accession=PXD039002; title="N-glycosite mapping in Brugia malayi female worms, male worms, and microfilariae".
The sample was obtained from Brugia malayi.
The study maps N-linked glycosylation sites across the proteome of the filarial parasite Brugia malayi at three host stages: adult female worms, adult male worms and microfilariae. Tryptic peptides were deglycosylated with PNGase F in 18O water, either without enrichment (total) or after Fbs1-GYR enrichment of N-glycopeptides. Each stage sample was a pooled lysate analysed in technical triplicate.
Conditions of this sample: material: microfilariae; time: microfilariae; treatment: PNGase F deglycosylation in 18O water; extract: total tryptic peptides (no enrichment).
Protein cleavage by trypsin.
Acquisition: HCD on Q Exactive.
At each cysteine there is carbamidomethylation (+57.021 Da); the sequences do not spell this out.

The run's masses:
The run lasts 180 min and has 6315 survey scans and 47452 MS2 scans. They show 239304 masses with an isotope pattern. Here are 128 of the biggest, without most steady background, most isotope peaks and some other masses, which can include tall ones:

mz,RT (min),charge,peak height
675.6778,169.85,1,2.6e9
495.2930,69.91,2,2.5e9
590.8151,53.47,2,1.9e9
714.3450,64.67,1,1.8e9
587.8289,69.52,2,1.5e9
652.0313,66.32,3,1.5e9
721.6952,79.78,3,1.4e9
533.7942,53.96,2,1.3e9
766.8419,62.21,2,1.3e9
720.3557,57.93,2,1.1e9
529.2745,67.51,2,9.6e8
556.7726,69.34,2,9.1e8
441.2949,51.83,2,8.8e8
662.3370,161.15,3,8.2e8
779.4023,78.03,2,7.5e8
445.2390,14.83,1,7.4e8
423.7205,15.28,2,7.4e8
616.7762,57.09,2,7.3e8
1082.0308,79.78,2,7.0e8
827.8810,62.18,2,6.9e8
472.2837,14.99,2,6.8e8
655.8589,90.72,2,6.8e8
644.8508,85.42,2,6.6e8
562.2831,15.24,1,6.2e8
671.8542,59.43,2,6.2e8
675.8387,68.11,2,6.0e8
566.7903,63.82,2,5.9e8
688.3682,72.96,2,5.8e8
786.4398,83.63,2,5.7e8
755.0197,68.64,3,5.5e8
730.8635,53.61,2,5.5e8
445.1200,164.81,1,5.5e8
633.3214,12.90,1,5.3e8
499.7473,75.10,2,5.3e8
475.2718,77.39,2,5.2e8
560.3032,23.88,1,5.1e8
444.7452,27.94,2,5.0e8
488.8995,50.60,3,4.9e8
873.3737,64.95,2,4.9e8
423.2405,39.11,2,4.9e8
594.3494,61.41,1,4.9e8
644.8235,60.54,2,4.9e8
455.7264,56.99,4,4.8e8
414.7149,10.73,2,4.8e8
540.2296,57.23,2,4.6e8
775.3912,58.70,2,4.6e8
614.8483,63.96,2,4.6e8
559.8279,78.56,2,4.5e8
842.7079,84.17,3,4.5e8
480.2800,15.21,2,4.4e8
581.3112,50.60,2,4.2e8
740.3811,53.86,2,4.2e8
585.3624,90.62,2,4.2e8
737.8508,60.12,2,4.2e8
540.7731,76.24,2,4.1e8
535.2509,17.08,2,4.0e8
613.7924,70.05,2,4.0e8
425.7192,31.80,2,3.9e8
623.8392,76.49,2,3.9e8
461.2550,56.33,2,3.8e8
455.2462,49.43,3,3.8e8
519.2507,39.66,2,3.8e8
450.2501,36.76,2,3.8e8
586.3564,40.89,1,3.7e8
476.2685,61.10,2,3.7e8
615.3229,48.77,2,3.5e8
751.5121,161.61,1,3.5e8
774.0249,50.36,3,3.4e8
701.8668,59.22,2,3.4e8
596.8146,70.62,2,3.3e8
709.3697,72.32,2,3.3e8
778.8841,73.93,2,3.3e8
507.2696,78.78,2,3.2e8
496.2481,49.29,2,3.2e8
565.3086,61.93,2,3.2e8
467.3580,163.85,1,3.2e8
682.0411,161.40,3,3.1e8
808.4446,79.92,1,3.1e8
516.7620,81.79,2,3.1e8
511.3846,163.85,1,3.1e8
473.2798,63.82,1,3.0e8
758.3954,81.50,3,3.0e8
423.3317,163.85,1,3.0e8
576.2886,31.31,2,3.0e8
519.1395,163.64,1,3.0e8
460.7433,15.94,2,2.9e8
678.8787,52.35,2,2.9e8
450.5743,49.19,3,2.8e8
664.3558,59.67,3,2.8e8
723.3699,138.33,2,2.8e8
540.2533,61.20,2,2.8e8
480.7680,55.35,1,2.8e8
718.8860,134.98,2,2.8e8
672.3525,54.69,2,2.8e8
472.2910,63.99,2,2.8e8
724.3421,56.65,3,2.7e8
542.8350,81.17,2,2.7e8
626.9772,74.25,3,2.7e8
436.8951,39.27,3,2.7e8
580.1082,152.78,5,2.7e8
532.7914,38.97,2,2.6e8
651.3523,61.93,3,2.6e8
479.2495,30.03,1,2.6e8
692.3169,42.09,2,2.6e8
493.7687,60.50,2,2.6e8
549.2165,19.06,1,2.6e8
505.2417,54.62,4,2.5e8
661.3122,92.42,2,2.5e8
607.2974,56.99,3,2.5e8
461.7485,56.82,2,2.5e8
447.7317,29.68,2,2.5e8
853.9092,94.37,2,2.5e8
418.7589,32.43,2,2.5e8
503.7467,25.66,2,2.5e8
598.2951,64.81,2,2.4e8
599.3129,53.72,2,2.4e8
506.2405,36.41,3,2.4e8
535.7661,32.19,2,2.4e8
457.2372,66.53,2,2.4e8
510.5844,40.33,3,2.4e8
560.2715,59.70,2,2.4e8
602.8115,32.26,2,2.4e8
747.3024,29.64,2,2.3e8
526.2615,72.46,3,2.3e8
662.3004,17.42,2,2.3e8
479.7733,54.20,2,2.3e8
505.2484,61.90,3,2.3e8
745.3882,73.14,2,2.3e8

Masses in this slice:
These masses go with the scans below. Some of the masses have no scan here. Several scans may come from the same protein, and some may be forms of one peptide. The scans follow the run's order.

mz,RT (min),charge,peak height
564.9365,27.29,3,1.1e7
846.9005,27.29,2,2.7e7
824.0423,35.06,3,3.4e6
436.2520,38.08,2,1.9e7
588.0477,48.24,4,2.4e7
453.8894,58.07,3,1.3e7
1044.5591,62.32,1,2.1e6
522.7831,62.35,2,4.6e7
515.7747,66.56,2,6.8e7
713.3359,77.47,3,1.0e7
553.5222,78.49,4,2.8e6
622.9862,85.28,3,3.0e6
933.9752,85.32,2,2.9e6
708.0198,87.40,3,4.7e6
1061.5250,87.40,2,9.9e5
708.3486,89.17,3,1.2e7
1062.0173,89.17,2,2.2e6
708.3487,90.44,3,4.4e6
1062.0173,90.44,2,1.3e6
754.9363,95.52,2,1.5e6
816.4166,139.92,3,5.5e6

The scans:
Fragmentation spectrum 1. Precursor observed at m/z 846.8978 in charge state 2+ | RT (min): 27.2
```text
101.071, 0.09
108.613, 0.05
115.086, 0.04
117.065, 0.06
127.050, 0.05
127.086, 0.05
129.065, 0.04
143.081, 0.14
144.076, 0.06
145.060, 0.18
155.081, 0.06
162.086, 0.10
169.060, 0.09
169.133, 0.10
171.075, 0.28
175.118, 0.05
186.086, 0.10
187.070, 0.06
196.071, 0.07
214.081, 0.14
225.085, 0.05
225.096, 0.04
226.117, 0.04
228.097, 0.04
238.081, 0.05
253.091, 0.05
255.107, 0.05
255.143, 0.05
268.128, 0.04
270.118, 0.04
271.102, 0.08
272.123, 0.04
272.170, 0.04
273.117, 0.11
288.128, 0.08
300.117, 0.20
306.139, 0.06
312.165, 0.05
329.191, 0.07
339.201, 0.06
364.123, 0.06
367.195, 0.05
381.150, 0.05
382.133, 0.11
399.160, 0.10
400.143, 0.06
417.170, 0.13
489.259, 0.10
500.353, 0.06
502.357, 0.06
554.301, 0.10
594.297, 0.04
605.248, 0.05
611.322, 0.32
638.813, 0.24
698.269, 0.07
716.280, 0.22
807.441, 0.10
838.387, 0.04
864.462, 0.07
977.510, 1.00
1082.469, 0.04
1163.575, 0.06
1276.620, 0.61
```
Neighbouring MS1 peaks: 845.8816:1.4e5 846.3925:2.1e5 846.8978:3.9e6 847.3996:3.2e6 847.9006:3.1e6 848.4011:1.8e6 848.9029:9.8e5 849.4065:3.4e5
First choice: GSSGQP[+15.9949]GEP[+15.9949]GPVGPQGPR
P(correct): 90%
Other contenders: none
From: Bm11071 (bma-col-181, A0A0K0IQI8)
Ions assigned:
y10: 977.510
y13: 1276.620
y6: 611.322
int(P[+15.9949]G): 171.075
y13(2+): 638.813
b8: 716.280
int(P[+15.9949]GE): 300.117
b2: 145.060
b3-18: 214.081
int(P[+15.9949]G-28): 143.081
b5: 417.170
int(SGQ): 273.117
y5: 554.301
int(GQ): 186.086
y8: 807.441
b5-18: 399.160
y10(2+): 489.259
imm. Q: 101.071
int(GE-18): 169.060
b4-18: 271.102
y3: 329.191
y9: 864.462
b8-18: 698.269
int(GP): 155.081
int(GE): 187.070
a2: 117.065
y12: 1163.575
b5-17: 400.143
int(SGQ-18): 255.107
int(P[+15.9949]GPV): 367.195
y1: 175.118
int(GP-28): 127.086
y3-17: 312.165
y2-17: 255.143
b2-18: 127.050
int(PQ): 226.117
y6-17: 594.297
int(P[+15.9949]GP): 268.128
y2: 272.170
parent-17(2+): 838.387
b12: 1082.469

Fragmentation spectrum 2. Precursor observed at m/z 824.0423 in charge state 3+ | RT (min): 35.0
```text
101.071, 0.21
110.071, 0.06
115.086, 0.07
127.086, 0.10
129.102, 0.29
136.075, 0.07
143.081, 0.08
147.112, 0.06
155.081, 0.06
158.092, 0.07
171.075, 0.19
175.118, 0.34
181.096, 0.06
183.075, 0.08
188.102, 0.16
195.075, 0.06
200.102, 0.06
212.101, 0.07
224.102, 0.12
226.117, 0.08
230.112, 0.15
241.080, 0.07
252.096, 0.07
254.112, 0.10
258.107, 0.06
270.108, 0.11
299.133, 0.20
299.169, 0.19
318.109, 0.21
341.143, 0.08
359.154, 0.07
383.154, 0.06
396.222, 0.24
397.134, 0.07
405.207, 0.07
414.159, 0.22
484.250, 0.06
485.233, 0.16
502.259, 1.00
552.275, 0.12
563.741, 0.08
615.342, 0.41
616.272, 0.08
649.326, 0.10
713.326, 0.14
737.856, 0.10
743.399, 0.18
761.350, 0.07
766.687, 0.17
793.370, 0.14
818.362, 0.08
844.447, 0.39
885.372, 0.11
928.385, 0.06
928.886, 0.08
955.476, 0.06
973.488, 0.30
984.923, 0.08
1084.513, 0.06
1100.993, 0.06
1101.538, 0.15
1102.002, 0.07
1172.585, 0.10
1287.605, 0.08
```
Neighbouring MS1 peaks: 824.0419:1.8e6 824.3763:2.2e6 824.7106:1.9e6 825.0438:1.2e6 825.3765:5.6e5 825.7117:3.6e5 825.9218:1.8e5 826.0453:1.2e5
First choice: DGPP[+15.9949]GKP[+15.9949]GM[+15.9949]P[+15.9949]GQDAQETQLPTER
P(correct): 65%
Other contenders: none
From: Bm11071 (bma-col-181, A0A0K0IQI8), if the peptide is right
Ions assigned:
y4: 502.259
y5: 615.342
y7: 844.447
y1: 175.118
y8: 973.488
int(PP[+15.9949]GK): 396.222
int(P[+15.9949]GQD): 414.159
int(P[+15.9949]GM[+15.9949]): 318.109
imm. Q: 101.071
int(P[+15.9949]GQ): 299.133
y5-18(2+): 299.169
int(P[+15.9949]G): 171.075
y6: 743.399
y21(3+): 766.687
y4-17: 485.233
y9: 1101.538
int(TQ): 230.112
y14(2+): 793.370
b3: 270.108
b9: 885.372
int(GP-28): 127.086
y10: 1172.585
int(P[+15.9949]G-28): 143.081
parent-17(3+): 818.362
b18(2+) iso1: 928.886
y11: 1287.605
b19(2+): 984.923
int(QET-18): 341.143
int(P[+15.9949]GKP[+15.9949]GM[+15.9949]): 616.272
y1-17: 158.092
b3-18: 252.096
y3: 405.207
int(TQ-18): 212.101
int(QET): 359.154
int(QE): 258.107
y9-17: 1084.513
b18(2+): 928.385
y4-18: 484.250
y20(2+): 1100.993
int(GP): 155.081
int(AQ): 200.102
b4: 383.154
y8-18: 955.476

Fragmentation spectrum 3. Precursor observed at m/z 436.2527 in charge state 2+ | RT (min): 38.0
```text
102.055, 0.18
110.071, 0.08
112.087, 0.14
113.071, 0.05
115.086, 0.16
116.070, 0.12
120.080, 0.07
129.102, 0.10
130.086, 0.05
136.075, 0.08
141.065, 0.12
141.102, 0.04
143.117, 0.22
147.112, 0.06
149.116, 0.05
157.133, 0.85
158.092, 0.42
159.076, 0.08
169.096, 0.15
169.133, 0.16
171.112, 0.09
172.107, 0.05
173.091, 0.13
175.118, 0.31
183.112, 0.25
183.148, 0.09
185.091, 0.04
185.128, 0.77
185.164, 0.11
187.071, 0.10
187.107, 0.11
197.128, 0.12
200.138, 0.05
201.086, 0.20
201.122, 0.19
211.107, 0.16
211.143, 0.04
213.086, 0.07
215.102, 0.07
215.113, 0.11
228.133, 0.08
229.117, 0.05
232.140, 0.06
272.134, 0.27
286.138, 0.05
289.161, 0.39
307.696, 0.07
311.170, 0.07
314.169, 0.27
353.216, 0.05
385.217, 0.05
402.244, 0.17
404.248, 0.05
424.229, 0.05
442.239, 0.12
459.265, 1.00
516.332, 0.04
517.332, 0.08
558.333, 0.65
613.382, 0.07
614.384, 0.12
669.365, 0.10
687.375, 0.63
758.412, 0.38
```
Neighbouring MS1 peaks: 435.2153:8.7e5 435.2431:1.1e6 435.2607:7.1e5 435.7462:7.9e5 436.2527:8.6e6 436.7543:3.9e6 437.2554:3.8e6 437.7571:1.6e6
First choice: LAEVGLGGR
P(correct): 99%
Other contenders: none
From: Bm4103 (Bm4103, A0A1I9GCJ8)
Ions assigned:
y5: 459.265
a2: 157.133
b2: 185.128
y6: 558.333
y7: 687.375
y1-17: 158.092
y3: 289.161
y8: 758.412
y1: 175.118
b3: 314.169
y3-17: 272.134
int(GL-28): 143.117
int(AE): 201.086
int(EV-28): 201.122
imm. E: 102.055
y4: 402.244
int(EV-18): 211.107
imm. R-17: 112.087
int(AE-28): 173.091
y5-17: 442.239
y2-17: 215.113
y7-18: 669.365
int(GL): 171.112
int(GLG): 228.133
y2: 232.140
int(EVG): 286.138
y4-17: 385.217
int(EV): 229.117

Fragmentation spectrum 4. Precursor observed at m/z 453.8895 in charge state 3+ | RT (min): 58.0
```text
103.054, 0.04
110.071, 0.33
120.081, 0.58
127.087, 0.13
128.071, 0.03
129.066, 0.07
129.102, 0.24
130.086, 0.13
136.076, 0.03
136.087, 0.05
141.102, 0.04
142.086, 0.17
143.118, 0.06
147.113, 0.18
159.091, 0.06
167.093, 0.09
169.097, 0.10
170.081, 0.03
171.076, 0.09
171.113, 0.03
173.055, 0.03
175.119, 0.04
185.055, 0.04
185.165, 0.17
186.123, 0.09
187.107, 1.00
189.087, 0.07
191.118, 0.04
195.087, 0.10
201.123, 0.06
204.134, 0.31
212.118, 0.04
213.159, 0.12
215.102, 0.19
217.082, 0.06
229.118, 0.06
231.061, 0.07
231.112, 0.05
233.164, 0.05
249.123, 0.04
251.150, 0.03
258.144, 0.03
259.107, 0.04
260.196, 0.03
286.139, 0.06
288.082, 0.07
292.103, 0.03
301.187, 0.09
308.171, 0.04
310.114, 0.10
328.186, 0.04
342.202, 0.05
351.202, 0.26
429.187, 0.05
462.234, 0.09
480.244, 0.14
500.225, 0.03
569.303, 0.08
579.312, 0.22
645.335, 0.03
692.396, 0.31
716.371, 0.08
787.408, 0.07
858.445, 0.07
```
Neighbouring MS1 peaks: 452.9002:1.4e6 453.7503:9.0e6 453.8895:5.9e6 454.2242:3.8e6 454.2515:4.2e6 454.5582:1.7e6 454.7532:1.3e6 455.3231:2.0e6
First choice: TDDGLAAFDGHLK
P(correct): 99%
Other contenders: none
From: Bm13887 (Bm13887, A0A1I9GD24)
Ions assigned:
imm. F: 120.081
imm. H: 110.071
y1-18: 129.102
y1: 147.113
y1-17: 130.086
int(DGH): 310.114
y5: 569.303
y6: 716.371
int(DDG): 288.082
y7: 787.408
y8: 858.445
a2: 189.087
b2: 217.082
int(DGL): 286.139
int(GHL): 308.171
y2: 260.196

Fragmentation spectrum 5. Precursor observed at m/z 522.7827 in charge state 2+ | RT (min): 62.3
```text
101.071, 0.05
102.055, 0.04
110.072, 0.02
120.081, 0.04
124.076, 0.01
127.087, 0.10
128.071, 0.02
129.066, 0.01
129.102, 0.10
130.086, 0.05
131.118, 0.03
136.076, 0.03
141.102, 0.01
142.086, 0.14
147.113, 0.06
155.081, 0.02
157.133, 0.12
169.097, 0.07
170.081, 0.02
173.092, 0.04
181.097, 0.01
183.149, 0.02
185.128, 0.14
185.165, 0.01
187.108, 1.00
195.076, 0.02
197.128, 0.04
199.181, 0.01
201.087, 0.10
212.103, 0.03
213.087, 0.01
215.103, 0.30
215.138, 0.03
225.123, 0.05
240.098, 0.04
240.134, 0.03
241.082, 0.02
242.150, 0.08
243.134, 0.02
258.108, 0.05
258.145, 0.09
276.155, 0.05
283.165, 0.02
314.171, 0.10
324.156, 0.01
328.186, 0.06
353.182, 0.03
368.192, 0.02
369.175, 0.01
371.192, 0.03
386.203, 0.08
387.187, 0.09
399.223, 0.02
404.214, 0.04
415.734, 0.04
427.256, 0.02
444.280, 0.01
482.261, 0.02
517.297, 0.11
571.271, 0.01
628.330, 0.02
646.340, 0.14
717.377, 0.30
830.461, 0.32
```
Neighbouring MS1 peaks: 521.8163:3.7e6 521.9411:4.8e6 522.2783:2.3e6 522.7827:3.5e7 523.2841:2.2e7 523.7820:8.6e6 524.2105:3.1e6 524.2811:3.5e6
First choice: DVLAELQEK
P(correct): 99%
Other contenders: none
From: Bm4103 (Bm4103, A0A1I9GCJ8)
Ions assigned:
a2: 187.108
y7: 830.461
y6: 717.377
b2: 215.103
y5: 646.340
int(LA): 185.128
int(LA-28): 157.133
y4: 517.297
int(LAE): 314.171
y1-18: 129.102
int(AE): 201.087
y3-17: 387.187
y2-18: 258.145
y3-18: 386.203
int(LQ): 242.150
y1: 147.113
b3: 328.186
y2: 276.155
imm. Q: 101.071
int(EL-18): 225.123
int(QE): 258.108
y1-17: 130.086
int(QE-18): 240.098
y7(2+): 415.734
int(AE-28): 173.092
imm. E: 102.055
y3: 404.214
int(EL-28): 215.138
int(ELQ-18): 353.182
int(ELQ): 371.192
y5-18: 628.330
int(LAEL): 427.256
b4: 399.223
int(EL): 243.134

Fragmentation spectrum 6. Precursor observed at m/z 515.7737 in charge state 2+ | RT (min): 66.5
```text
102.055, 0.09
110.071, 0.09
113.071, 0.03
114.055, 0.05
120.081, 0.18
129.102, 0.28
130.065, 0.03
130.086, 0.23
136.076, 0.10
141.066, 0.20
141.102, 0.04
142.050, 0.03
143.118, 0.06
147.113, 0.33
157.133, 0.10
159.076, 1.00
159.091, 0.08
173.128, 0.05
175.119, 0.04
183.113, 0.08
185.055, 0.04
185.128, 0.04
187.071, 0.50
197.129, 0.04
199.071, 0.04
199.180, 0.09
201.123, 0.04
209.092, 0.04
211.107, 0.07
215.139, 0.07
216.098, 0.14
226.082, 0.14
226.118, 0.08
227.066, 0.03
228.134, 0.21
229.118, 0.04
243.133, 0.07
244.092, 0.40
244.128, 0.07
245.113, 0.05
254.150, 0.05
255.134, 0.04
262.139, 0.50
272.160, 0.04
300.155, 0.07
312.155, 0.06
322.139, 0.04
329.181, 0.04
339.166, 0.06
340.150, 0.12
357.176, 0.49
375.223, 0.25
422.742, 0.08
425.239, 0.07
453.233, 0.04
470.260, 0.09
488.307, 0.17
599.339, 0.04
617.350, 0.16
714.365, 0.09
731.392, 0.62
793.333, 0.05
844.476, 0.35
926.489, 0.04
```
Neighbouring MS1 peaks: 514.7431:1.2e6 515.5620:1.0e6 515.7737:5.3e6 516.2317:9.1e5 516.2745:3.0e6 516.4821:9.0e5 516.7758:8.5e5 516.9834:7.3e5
First choice: DALNELIDK
P(correct): 99%
Other contenders: none
From: Bm4103 (Bm4103, A0A1I9GCJ8)
Ions assigned:
a2: 159.076
y6: 731.392
b2: 187.071
y2: 262.139
int(LNE): 357.176
int(NE): 244.092
y7: 844.476
y1: 147.113
y1-18: 129.102
y3: 375.223
y1-17: 130.086
int(LN): 228.134
y4: 488.307
y5: 617.350
int(NE-28): 216.098
int(NE-18): 226.082
int(AL-28): 157.133
int(LNEL): 470.260
y6-17: 714.365
imm. E: 102.055
y7(2+): 422.742
b3: 300.155
int(EL-28): 215.139
int(EL): 243.133
y2-18: 244.128
int(LNE-18): 339.166
y2-17: 245.113
int(ID-28): 201.123
int(ID): 229.118
y5-18: 599.339
a3: 272.160
int(AL): 185.128

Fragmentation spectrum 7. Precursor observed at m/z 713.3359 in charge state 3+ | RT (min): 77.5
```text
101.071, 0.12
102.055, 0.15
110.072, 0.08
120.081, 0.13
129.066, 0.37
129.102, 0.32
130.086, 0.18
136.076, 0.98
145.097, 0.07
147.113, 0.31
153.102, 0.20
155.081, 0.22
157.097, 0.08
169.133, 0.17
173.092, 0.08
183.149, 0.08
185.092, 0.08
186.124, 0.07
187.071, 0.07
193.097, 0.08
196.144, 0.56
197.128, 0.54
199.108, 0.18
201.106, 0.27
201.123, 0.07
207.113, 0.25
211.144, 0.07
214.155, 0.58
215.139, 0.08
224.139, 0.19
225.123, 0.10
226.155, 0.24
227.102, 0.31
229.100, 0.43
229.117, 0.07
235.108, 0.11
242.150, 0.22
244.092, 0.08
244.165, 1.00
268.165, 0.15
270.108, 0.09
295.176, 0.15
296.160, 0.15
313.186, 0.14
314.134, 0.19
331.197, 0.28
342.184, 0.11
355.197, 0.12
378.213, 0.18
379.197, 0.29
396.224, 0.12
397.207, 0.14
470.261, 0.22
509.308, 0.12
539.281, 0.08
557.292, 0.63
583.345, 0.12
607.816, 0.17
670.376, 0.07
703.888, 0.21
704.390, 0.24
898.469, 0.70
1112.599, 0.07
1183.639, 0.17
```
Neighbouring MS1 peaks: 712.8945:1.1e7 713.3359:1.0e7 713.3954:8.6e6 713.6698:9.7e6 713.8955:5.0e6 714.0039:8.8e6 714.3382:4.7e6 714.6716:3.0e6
First choice: YAEGYLNESDANVELPEPK
P(correct): 90%
Other contenders: none
From: Bm4103 (Bm4103, A0A1I9GCJ8)
Ions assigned:
y2: 244.165
imm. Y: 136.076
y1-18: 129.102
y1: 147.113
a2: 207.113
y2-18: 226.155
y4: 470.261
y1-17: 130.086
imm. E: 102.055
y5: 583.345
y3-18: 355.197
b2: 235.108

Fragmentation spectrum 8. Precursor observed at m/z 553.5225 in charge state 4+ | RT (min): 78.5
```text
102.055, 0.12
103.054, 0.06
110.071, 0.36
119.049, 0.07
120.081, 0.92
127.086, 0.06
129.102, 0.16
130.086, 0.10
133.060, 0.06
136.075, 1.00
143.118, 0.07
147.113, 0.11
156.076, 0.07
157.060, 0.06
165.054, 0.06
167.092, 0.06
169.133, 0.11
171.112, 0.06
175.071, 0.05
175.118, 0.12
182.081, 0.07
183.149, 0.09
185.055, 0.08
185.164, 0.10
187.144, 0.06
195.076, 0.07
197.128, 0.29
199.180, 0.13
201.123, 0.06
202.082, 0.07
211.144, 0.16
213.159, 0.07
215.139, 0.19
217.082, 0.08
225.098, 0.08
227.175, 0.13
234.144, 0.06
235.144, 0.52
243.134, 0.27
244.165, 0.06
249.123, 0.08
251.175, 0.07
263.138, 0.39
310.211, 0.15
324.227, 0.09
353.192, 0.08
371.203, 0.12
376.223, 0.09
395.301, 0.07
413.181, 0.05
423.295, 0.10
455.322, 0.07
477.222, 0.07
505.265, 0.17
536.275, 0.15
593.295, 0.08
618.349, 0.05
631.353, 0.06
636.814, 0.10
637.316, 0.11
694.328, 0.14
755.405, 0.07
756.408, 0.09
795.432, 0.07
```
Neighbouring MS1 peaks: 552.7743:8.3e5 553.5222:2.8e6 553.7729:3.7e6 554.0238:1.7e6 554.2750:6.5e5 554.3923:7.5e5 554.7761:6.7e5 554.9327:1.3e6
First choice: not identified

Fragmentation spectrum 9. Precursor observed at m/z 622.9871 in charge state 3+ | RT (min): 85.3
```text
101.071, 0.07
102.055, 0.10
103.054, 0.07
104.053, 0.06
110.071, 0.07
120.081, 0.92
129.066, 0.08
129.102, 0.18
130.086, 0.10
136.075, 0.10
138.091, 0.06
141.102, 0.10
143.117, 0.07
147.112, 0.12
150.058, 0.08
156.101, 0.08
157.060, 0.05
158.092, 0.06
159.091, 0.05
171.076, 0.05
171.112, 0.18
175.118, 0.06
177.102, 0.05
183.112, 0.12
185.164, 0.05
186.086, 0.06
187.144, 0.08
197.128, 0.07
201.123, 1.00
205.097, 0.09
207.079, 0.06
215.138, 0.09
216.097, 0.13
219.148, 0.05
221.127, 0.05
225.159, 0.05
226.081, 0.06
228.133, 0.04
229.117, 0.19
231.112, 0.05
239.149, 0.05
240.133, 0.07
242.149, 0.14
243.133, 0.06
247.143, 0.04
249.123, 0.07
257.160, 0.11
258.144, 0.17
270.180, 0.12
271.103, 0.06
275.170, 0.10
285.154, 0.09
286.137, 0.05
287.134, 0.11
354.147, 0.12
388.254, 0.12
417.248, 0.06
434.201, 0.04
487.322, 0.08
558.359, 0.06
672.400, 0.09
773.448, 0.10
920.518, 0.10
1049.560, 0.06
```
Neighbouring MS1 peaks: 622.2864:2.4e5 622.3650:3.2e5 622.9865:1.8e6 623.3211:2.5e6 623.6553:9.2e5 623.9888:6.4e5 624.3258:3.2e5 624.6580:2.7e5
First choice: DLGGSSSTLEFTNAVIQK
P(correct): 99%
Other contenders: none
From: Isocitrate dehydrogenase [NAD] subunit, mitochondrial (bma-idhb-1, A0A0H5S228)
Ions assigned:
a2: 201.123
imm. F: 120.081
b2: 229.117
int(LG): 171.112
y1-18: 129.102
a3: 258.144
int(IQ): 242.149
int(TN): 216.097
y3: 388.254
y1: 147.112
y2-18: 257.160
int(TNA): 287.134
imm. E: 102.055
y1-17: 130.086
y2: 275.170
y8: 920.518
y7: 773.448
int(TL): 215.138
int(NAV): 285.154
y6: 672.400
y4: 487.322
int(TL-28): 187.144
imm. Q: 101.071
int(TL-18): 197.128
int(LG-28): 143.117
int(FT): 249.123
int(LE): 243.133
y5: 558.359
y2(2+): 138.091
y9: 1049.560
int(NA-28): 158.092
int(NA): 186.086
b3: 286.137
int(FT-28): 221.127
int(FT-18): 231.112
int(LGG): 228.133
int(FTNA): 434.201

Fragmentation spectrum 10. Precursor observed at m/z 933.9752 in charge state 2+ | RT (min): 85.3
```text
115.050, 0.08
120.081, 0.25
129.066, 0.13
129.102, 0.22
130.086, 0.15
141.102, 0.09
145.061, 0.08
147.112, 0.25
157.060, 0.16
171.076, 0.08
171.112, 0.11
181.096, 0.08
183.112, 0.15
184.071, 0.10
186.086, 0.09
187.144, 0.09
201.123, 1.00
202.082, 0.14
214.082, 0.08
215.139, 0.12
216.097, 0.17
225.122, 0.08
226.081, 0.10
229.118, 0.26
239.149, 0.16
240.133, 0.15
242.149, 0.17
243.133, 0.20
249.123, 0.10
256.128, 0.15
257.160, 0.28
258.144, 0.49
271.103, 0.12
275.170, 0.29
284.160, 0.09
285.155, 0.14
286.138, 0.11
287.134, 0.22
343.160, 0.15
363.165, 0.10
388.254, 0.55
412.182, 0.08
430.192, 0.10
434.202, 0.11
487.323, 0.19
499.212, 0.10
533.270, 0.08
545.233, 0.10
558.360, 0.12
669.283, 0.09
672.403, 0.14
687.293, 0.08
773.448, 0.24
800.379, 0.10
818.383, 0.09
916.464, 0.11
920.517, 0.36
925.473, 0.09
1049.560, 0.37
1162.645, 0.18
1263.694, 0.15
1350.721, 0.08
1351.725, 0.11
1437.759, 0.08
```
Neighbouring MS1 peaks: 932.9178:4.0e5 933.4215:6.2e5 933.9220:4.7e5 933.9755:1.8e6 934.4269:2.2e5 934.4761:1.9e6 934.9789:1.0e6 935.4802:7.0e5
Same neutral mass as scan 9, in a different charge state and at about the same time. Recurring here: that scan's y2, y3, y4, y5, y6, y7, y8 and y9.
First choice: DLGGSSSTLEFTNAVIQK
P(correct): 99%
Other contenders: none
From: Isocitrate dehydrogenase [NAD] subunit, mitochondrial (bma-idhb-1, A0A0H5S228)
Ions assigned:
a2: 201.123
y3: 388.254
a3: 258.144
y9: 1049.560
y8: 920.517
y2: 275.170
y2-18: 257.160
b2: 229.118
imm. F: 120.081
y1: 147.112
y7: 773.448
int(TNA): 287.134
y1-18: 129.102
int(LE): 243.133
y4: 487.323
y10: 1162.645
int(TN): 216.097
int(IQ): 242.149
y11: 1263.694
b4: 343.160
y1-17: 130.086
int(NAV): 285.155
int(GGS): 202.082
y6: 672.403
y5: 558.360
int(TL): 215.139
int(LG): 171.112
y12 iso1: 1351.725
b3: 286.138
int(FTNA): 434.202
b5: 430.192
b6-18: 499.212
int(FT): 249.123
int(GGS-18): 184.071
b9-18: 800.379
int(FTN): 363.165
int(NA): 186.086
int(TL-28): 187.144
b9: 818.383
y13: 1437.759
int(GG): 115.050
b8-18: 687.293
int(LE-18): 225.122
b5-18: 412.182
int(GS): 145.061
y12: 1350.721

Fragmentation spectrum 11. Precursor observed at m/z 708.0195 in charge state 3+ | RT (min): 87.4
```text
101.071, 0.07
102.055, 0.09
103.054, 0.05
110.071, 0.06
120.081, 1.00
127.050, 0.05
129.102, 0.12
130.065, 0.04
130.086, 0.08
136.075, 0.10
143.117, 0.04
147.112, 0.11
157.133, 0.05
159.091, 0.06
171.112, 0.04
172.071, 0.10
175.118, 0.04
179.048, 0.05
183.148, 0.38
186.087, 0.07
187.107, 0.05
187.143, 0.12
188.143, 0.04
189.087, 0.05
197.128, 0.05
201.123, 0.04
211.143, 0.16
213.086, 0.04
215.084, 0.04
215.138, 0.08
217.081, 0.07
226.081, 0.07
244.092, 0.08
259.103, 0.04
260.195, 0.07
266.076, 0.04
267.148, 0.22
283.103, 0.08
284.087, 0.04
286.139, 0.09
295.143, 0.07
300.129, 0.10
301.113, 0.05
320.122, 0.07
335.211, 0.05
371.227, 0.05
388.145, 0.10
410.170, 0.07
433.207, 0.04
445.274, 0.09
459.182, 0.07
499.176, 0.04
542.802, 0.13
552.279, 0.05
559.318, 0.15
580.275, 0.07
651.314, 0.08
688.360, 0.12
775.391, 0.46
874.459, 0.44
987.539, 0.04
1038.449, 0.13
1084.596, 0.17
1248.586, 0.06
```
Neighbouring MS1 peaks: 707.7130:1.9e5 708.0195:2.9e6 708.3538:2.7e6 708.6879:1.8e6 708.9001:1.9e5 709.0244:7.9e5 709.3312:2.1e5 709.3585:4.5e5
First choice: FFDGLASGNEPIVSENGQLK
P(correct): 99%
Other contenders: none
From: Bm4103 (Bm4103, A0A1I9GCJ8)
Ions assigned:
imm. F: 120.081
y7: 775.391
y8: 874.459
int(PI-28): 183.148
a2: 267.148
y10: 1084.596
int(PI): 211.143
y5: 559.318
y10(2+): 542.802
b10: 1038.449
y6: 688.360
y1-18: 129.102
y1: 147.112
int(NGQ): 300.129
int(SGNE): 388.145
int(GN): 172.071
imm. E: 102.055
int(DGL): 286.139
y4: 445.274
int(NE): 244.092
int(GNE-18): 283.103
b6: 651.314
y1-17: 130.086
y2: 260.195
imm. Q: 101.071
b2: 295.143
int(NE-18): 226.081
b3: 410.170
int(SE): 217.081
int(FDG): 320.122
b5: 580.275
int(GQ): 186.087
b12: 1248.586
int(SE-28): 189.087
int(GNE): 301.113
int(VS): 187.107
a5: 552.279
y3-17: 371.227
int(GL): 171.112
int(FDGL): 433.207
y9: 987.539
int(GL-28): 143.117
int(SGN): 259.103

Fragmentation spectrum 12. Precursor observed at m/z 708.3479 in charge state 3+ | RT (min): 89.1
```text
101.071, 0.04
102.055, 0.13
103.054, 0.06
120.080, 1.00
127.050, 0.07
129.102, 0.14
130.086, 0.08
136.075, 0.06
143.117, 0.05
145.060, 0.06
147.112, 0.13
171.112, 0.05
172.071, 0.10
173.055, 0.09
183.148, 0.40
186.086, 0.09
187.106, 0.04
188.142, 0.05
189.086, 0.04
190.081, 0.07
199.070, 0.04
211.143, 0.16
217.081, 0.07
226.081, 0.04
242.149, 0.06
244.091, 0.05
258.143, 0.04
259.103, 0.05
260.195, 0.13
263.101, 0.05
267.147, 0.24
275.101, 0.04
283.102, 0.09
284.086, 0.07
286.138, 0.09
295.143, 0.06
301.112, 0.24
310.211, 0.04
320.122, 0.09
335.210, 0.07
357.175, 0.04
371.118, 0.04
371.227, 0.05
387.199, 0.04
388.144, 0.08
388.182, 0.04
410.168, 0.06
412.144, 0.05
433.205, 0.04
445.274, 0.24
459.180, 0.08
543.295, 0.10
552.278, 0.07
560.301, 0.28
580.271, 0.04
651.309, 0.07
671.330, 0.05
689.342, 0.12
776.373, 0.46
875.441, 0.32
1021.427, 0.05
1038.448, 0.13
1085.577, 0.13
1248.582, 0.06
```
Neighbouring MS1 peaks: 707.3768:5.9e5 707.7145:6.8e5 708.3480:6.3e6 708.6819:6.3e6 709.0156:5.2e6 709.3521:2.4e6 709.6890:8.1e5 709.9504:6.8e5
Relative to scan 11, the neutral mass is about 0.99 Da heavier. Shared peaks include scan 11's b3, b5, b6, b10, b12, y1, y2 and y4. Moved by the same mass: that scan's y5 to 560.301, y6 to 689.342, y7 to 776.373, y8 to 875.441, y10 to 1085.577.
First choice: FFDGLASGNEPIVSEN[+0.9840]GQLK
P(correct): 99%
Other contenders: none
From: Bm4103 (Bm4103, A0A1I9GCJ8)
Ions assigned:
imm. F: 120.080
y7: 776.373
int(PI-28): 183.148
y8: 875.441
y5: 560.301
a2: 267.147
int(GNE): 301.112
y4: 445.274
int(PI): 211.143
y1-18: 129.102
imm. E: 102.055
b10: 1038.448
y1: 147.112
y10: 1085.577
y2: 260.195
y6: 689.342
y10(2+): 543.295
int(GN): 172.071
int(DGL): 286.138
int(FDG): 320.122
int(GQ): 186.086
int(GNE-18): 283.102
int(DG): 173.055
y1-17: 130.086
int(SGNE): 388.144
a5: 552.278
int(SE): 217.081
b6: 651.309
int(SG-18): 127.050
b12: 1248.582
b2: 295.143
int(SG): 145.060
int(QL): 242.149
b3: 410.168
int(SGN): 259.103
int(GL-28): 143.117
int(NE): 244.091
b10-17: 1021.427
y3-17: 371.227
int(FD): 263.101
int(GL): 171.112
y6-18: 671.330
int(NE-18): 226.081
int(SE-28): 189.086
int(FDGL): 433.205
b5: 580.271
imm. Q: 101.071
int(PIV): 310.211
int(DGLA): 357.175
int(SE-18): 199.070
int(VS): 187.106

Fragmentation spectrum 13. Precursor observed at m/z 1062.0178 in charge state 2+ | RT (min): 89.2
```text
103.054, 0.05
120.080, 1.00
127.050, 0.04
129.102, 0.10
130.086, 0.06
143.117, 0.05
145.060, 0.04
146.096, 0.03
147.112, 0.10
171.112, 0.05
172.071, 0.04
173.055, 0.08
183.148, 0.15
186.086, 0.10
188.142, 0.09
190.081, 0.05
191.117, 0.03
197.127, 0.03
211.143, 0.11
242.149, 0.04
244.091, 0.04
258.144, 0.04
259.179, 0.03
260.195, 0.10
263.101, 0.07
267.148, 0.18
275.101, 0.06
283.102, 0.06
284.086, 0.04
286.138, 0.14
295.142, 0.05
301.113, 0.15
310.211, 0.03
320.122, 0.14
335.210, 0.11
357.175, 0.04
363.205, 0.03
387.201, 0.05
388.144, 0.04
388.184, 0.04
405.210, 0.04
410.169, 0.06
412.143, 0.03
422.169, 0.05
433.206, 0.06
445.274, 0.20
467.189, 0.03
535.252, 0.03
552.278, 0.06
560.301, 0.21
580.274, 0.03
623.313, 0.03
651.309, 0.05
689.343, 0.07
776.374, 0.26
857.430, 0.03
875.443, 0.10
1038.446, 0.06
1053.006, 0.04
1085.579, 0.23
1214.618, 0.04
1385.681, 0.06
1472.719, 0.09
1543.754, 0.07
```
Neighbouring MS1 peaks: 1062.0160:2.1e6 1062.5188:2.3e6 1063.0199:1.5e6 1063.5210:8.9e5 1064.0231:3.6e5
The same neutral mass as scan 12, at another charge and at about the same time. Shared peaks include that scan's y1, y2, y4, y5, y6, y7, y8 and y10.
First choice: FFDGLASGNEPIVSEN[+0.9840]GQLK
P(correct): 99%
Other contenders: none
From: Bm4103 (Bm4103, A0A1I9GCJ8)
Ions assigned:
imm. F: 120.080
y7: 776.374
y10: 1085.579
y5: 560.301
y4: 445.274
a2: 267.148
int(PI-28): 183.148
int(GNE): 301.113
int(FDG): 320.122
int(DGL): 286.138
int(PI): 211.143
int(GQ): 186.086
y1: 147.112
y8: 875.443
y1-18: 129.102
y2: 260.195
y14: 1472.719
int(DG): 173.055
int(FD): 263.101
y6: 689.343
y15: 1543.754
int(GNE-18): 283.102
a5: 552.278
y13: 1385.681
b3: 410.169
b10: 1038.446
int(FDGL): 433.206
y1-17: 130.086
int(GL-28): 143.117
b2: 295.142
b6: 651.309
int(GL): 171.112
parent-18(2+): 1053.006
y11: 1214.618
int(GN): 172.071
int(QL): 242.149
int(SG): 145.060
int(NE): 244.091
int(SGNE): 388.144
int(DGLA): 357.175
int(SG-18): 127.050
a6: 623.313
b4: 467.189
b5: 580.274
y17(2+): 857.430
int(PIV): 310.211

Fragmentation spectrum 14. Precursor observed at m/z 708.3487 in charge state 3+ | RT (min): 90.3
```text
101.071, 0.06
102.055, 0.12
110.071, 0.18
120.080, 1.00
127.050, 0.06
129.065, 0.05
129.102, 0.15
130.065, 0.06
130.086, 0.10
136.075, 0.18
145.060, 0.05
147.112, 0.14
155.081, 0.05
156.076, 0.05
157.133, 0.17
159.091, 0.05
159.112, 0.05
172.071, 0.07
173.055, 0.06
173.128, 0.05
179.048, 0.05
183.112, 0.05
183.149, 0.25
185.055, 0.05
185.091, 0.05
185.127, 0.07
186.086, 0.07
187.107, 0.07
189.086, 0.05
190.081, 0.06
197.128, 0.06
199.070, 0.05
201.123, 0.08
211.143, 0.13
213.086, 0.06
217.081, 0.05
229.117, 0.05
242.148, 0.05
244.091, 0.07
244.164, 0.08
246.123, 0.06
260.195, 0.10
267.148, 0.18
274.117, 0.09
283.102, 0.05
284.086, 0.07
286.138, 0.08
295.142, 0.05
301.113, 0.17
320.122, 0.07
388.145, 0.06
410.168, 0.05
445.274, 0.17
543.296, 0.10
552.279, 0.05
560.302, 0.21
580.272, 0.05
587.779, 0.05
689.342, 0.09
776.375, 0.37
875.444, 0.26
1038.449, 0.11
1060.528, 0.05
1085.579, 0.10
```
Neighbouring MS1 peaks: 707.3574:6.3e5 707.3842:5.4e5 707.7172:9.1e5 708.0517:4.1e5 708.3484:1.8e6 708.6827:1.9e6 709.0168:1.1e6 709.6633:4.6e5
The same precursor as scan 12. The peaks in common include that scan's y2, y4, y5, y6, y7, y8, y10 and y10(2+).
First choice: FFDGLASGNEPIVSEN[+0.9840]GQLK
P(correct): 99%
Other contenders: none
From: Bm4103 (Bm4103, A0A1I9GCJ8)
Ions assigned:
imm. F: 120.080
y7: 776.375
y8: 875.444
int(PI-28): 183.149
y5: 560.302
a2: 267.148
y4: 445.274
int(LA-28): 157.133
int(GNE): 301.113
y1-18: 129.102
y1: 147.112
int(PI): 211.143
imm. E: 102.055
b10: 1038.449
y1-17: 130.086
y10: 1085.579
y10(2+): 543.296
y2: 260.195
y6: 689.342
int(DGL): 286.138
int(GN): 172.071
int(NE): 244.091
int(VS): 187.107
int(GQ): 186.086
int(FDG): 320.122
int(LA): 185.127
int(SG-18): 127.050
int(DG): 173.055
int(SGNE): 388.145
imm. Q: 101.071
int(SE): 217.081
int(QL): 242.148
b2: 295.142
b5: 580.272
int(GNE-18): 283.102
int(VS-28): 159.112
int(SE-18): 199.070
int(SE-28): 189.086
int(SG): 145.060
a5: 552.279
b3: 410.168

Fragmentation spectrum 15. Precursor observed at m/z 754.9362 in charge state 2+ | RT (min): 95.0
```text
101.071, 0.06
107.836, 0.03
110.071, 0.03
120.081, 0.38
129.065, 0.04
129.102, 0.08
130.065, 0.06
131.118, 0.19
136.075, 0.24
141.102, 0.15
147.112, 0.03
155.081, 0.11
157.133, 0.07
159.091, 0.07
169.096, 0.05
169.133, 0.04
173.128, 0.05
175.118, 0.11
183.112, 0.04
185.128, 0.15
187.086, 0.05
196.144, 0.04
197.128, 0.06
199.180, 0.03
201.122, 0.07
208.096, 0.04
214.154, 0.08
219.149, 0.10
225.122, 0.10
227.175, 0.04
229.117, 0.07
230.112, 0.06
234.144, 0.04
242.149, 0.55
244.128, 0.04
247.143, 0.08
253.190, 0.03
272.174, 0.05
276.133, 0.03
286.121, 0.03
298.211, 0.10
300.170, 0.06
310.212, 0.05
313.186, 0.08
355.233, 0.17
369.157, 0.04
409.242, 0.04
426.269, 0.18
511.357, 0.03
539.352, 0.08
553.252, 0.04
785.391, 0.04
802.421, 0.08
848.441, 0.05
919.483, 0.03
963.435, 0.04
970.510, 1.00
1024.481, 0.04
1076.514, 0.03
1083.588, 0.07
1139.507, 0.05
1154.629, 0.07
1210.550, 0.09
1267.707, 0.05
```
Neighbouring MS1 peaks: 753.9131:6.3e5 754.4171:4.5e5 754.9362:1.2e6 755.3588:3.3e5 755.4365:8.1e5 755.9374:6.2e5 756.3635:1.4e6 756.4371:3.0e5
First choice: LQIALPAPGMTQLR
P(correct): 90%
Other contenders: none
From: Bm4103 (Bm4103, A0A1I9GCJ8)
Ions assigned:
y9: 970.510
b2: 242.149
b4: 426.269
b3: 355.233
int(IA): 185.128
int(PA-28): 141.102
y1: 175.118
int(PG): 155.081
int(IAL): 298.211
b2-17: 225.122
b5: 539.352
y7: 802.421
a2: 214.154
int(QIA): 313.186
y11: 1154.629
y10: 1083.588
int(IA-28): 157.133
imm. Q: 101.071
int(TQ): 230.112
int(PA): 169.096
y12: 1267.707
y7-17: 785.391
b4-17: 409.242
int(PGM): 286.121
a5: 511.357

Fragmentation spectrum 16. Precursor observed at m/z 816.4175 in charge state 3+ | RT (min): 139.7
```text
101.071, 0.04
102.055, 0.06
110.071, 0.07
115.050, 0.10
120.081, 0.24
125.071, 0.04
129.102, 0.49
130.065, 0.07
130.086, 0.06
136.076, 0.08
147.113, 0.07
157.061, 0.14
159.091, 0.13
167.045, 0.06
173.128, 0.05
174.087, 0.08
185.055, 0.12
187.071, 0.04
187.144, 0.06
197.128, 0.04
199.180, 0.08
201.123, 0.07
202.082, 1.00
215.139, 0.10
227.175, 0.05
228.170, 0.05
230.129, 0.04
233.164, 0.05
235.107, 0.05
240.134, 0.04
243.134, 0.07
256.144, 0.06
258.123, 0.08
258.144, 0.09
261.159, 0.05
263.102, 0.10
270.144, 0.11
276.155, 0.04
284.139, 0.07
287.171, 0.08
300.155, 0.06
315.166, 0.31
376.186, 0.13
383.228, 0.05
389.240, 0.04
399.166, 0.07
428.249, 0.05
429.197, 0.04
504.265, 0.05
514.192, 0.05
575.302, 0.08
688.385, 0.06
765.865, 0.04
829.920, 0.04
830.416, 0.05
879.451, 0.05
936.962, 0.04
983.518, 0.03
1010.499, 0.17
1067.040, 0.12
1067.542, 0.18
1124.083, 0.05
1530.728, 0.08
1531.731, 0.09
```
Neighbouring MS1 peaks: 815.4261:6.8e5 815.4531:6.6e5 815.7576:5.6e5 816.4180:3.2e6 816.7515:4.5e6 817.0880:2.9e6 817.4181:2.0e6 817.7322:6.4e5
First choice: SNIIFDVKPWDDSIEIADIEK
P(correct): 99%
Other contenders: none
From: Bm13887 (Bm13887, A0A1I9GD24)
Ions assigned:
b2: 202.082
y1-18: 129.102
b3: 315.166
imm. F: 120.081
y18(2+) iso1: 1067.542
y17(2+): 1010.499
imm. W: 159.091
int(IFD): 376.186
b2-17: 185.055
y18(2+): 1067.040
int(IE-28): 215.139
int(FD): 263.102
y2-18: 258.144
y13 iso1: 1531.731
a3: 287.171
y13: 1530.728
y5: 575.302
int(II-28): 199.180
a2: 174.087
int(SI): 201.123
int(IE): 243.134
int(PWD): 399.166
int(PW): 284.139
y1: 147.113
int(PW-28): 256.144
imm. E: 102.055
y6: 688.385
y1-17: 130.086
int(IAD): 300.155
int(PWDD): 514.192
y14(2+) iso1: 830.416
int(IF-28): 233.164
b4: 428.249
int(SI-28): 173.128
y15(2+): 879.451
y4: 504.265
int(II): 227.175
int(FD-28): 235.107
int(VK): 228.170
int(IF): 261.159
y2: 276.155
y13(2+): 765.865
int(EIAD): 429.197
y3: 389.240
int(AD): 187.071
y14(2+): 829.920

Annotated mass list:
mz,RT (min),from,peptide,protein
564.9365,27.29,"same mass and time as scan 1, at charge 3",GSSGQP[+15.9949]GEP[+15.9949]GPVGPQGPR,bma-col-181
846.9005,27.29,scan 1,GSSGQP[+15.9949]GEP[+15.9949]GPVGPQGPR,bma-col-181
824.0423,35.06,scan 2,DGPP[+15.9949]GKP[+15.9949]GM[+15.9949]P[+15.9949]GQDAQETQLPTER (uncertain),"bma-col-181, if the peptide is right"
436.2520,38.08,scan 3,LAEVGLGGR,Bm4103 (A0A1I9GCJ8)
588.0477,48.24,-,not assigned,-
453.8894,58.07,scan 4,TDDGLAAFDGHLK,Bm13887 (A0A1I9GD24)
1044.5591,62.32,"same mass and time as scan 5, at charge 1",DVLAELQEK,Bm4103 (A0A1I9GCJ8)
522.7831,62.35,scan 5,DVLAELQEK,Bm4103 (A0A1I9GCJ8)
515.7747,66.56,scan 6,DALNELIDK,Bm4103 (A0A1I9GCJ8)
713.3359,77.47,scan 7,YAEGYLNESDANVELPEPK,Bm4103 (A0A1I9GCJ8)
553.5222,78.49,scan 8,not assigned,-
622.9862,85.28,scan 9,DLGGSSSTLEFTNAVIQK,bma-idhb-1
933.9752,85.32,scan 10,DLGGSSSTLEFTNAVIQK,bma-idhb-1
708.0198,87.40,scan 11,FFDGLASGNEPIVSENGQLK,Bm4103 (A0A1I9GCJ8)
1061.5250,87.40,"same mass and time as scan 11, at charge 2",FFDGLASGNEPIVSENGQLK,Bm4103 (A0A1I9GCJ8)
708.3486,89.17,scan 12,FFDGLASGNEPIVSEN[+0.9840]GQLK,Bm4103 (A0A1I9GCJ8)
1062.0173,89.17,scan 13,FFDGLASGNEPIVSEN[+0.9840]GQLK,Bm4103 (A0A1I9GCJ8)
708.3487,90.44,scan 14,FFDGLASGNEPIVSEN[+0.9840]GQLK,Bm4103 (A0A1I9GCJ8)
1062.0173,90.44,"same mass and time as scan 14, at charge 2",FFDGLASGNEPIVSEN[+0.9840]GQLK,Bm4103 (A0A1I9GCJ8)
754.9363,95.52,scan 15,LQIALPAPGMTQLR,Bm4103 (A0A1I9GCJ8)
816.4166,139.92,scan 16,SNIIFDVKPWDDSIEIADIEK,Bm13887 (A0A1I9GD24)

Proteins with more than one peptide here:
- Scans 3, 5, 6, 7, 11, 12, 13, 14 and 15: 6 peptides of Bm4103 (Bm4103, A0A1I9GCJ8). These scans cover residues 121-129, 153-172, 211-252 and 302-310 of its 336 residues.
- Scans 4 and 16: 2 peptides of Bm13887 (Bm13887, A0A1I9GD24). These scans cover residues 18-30 and 136-156 of its 221 residues.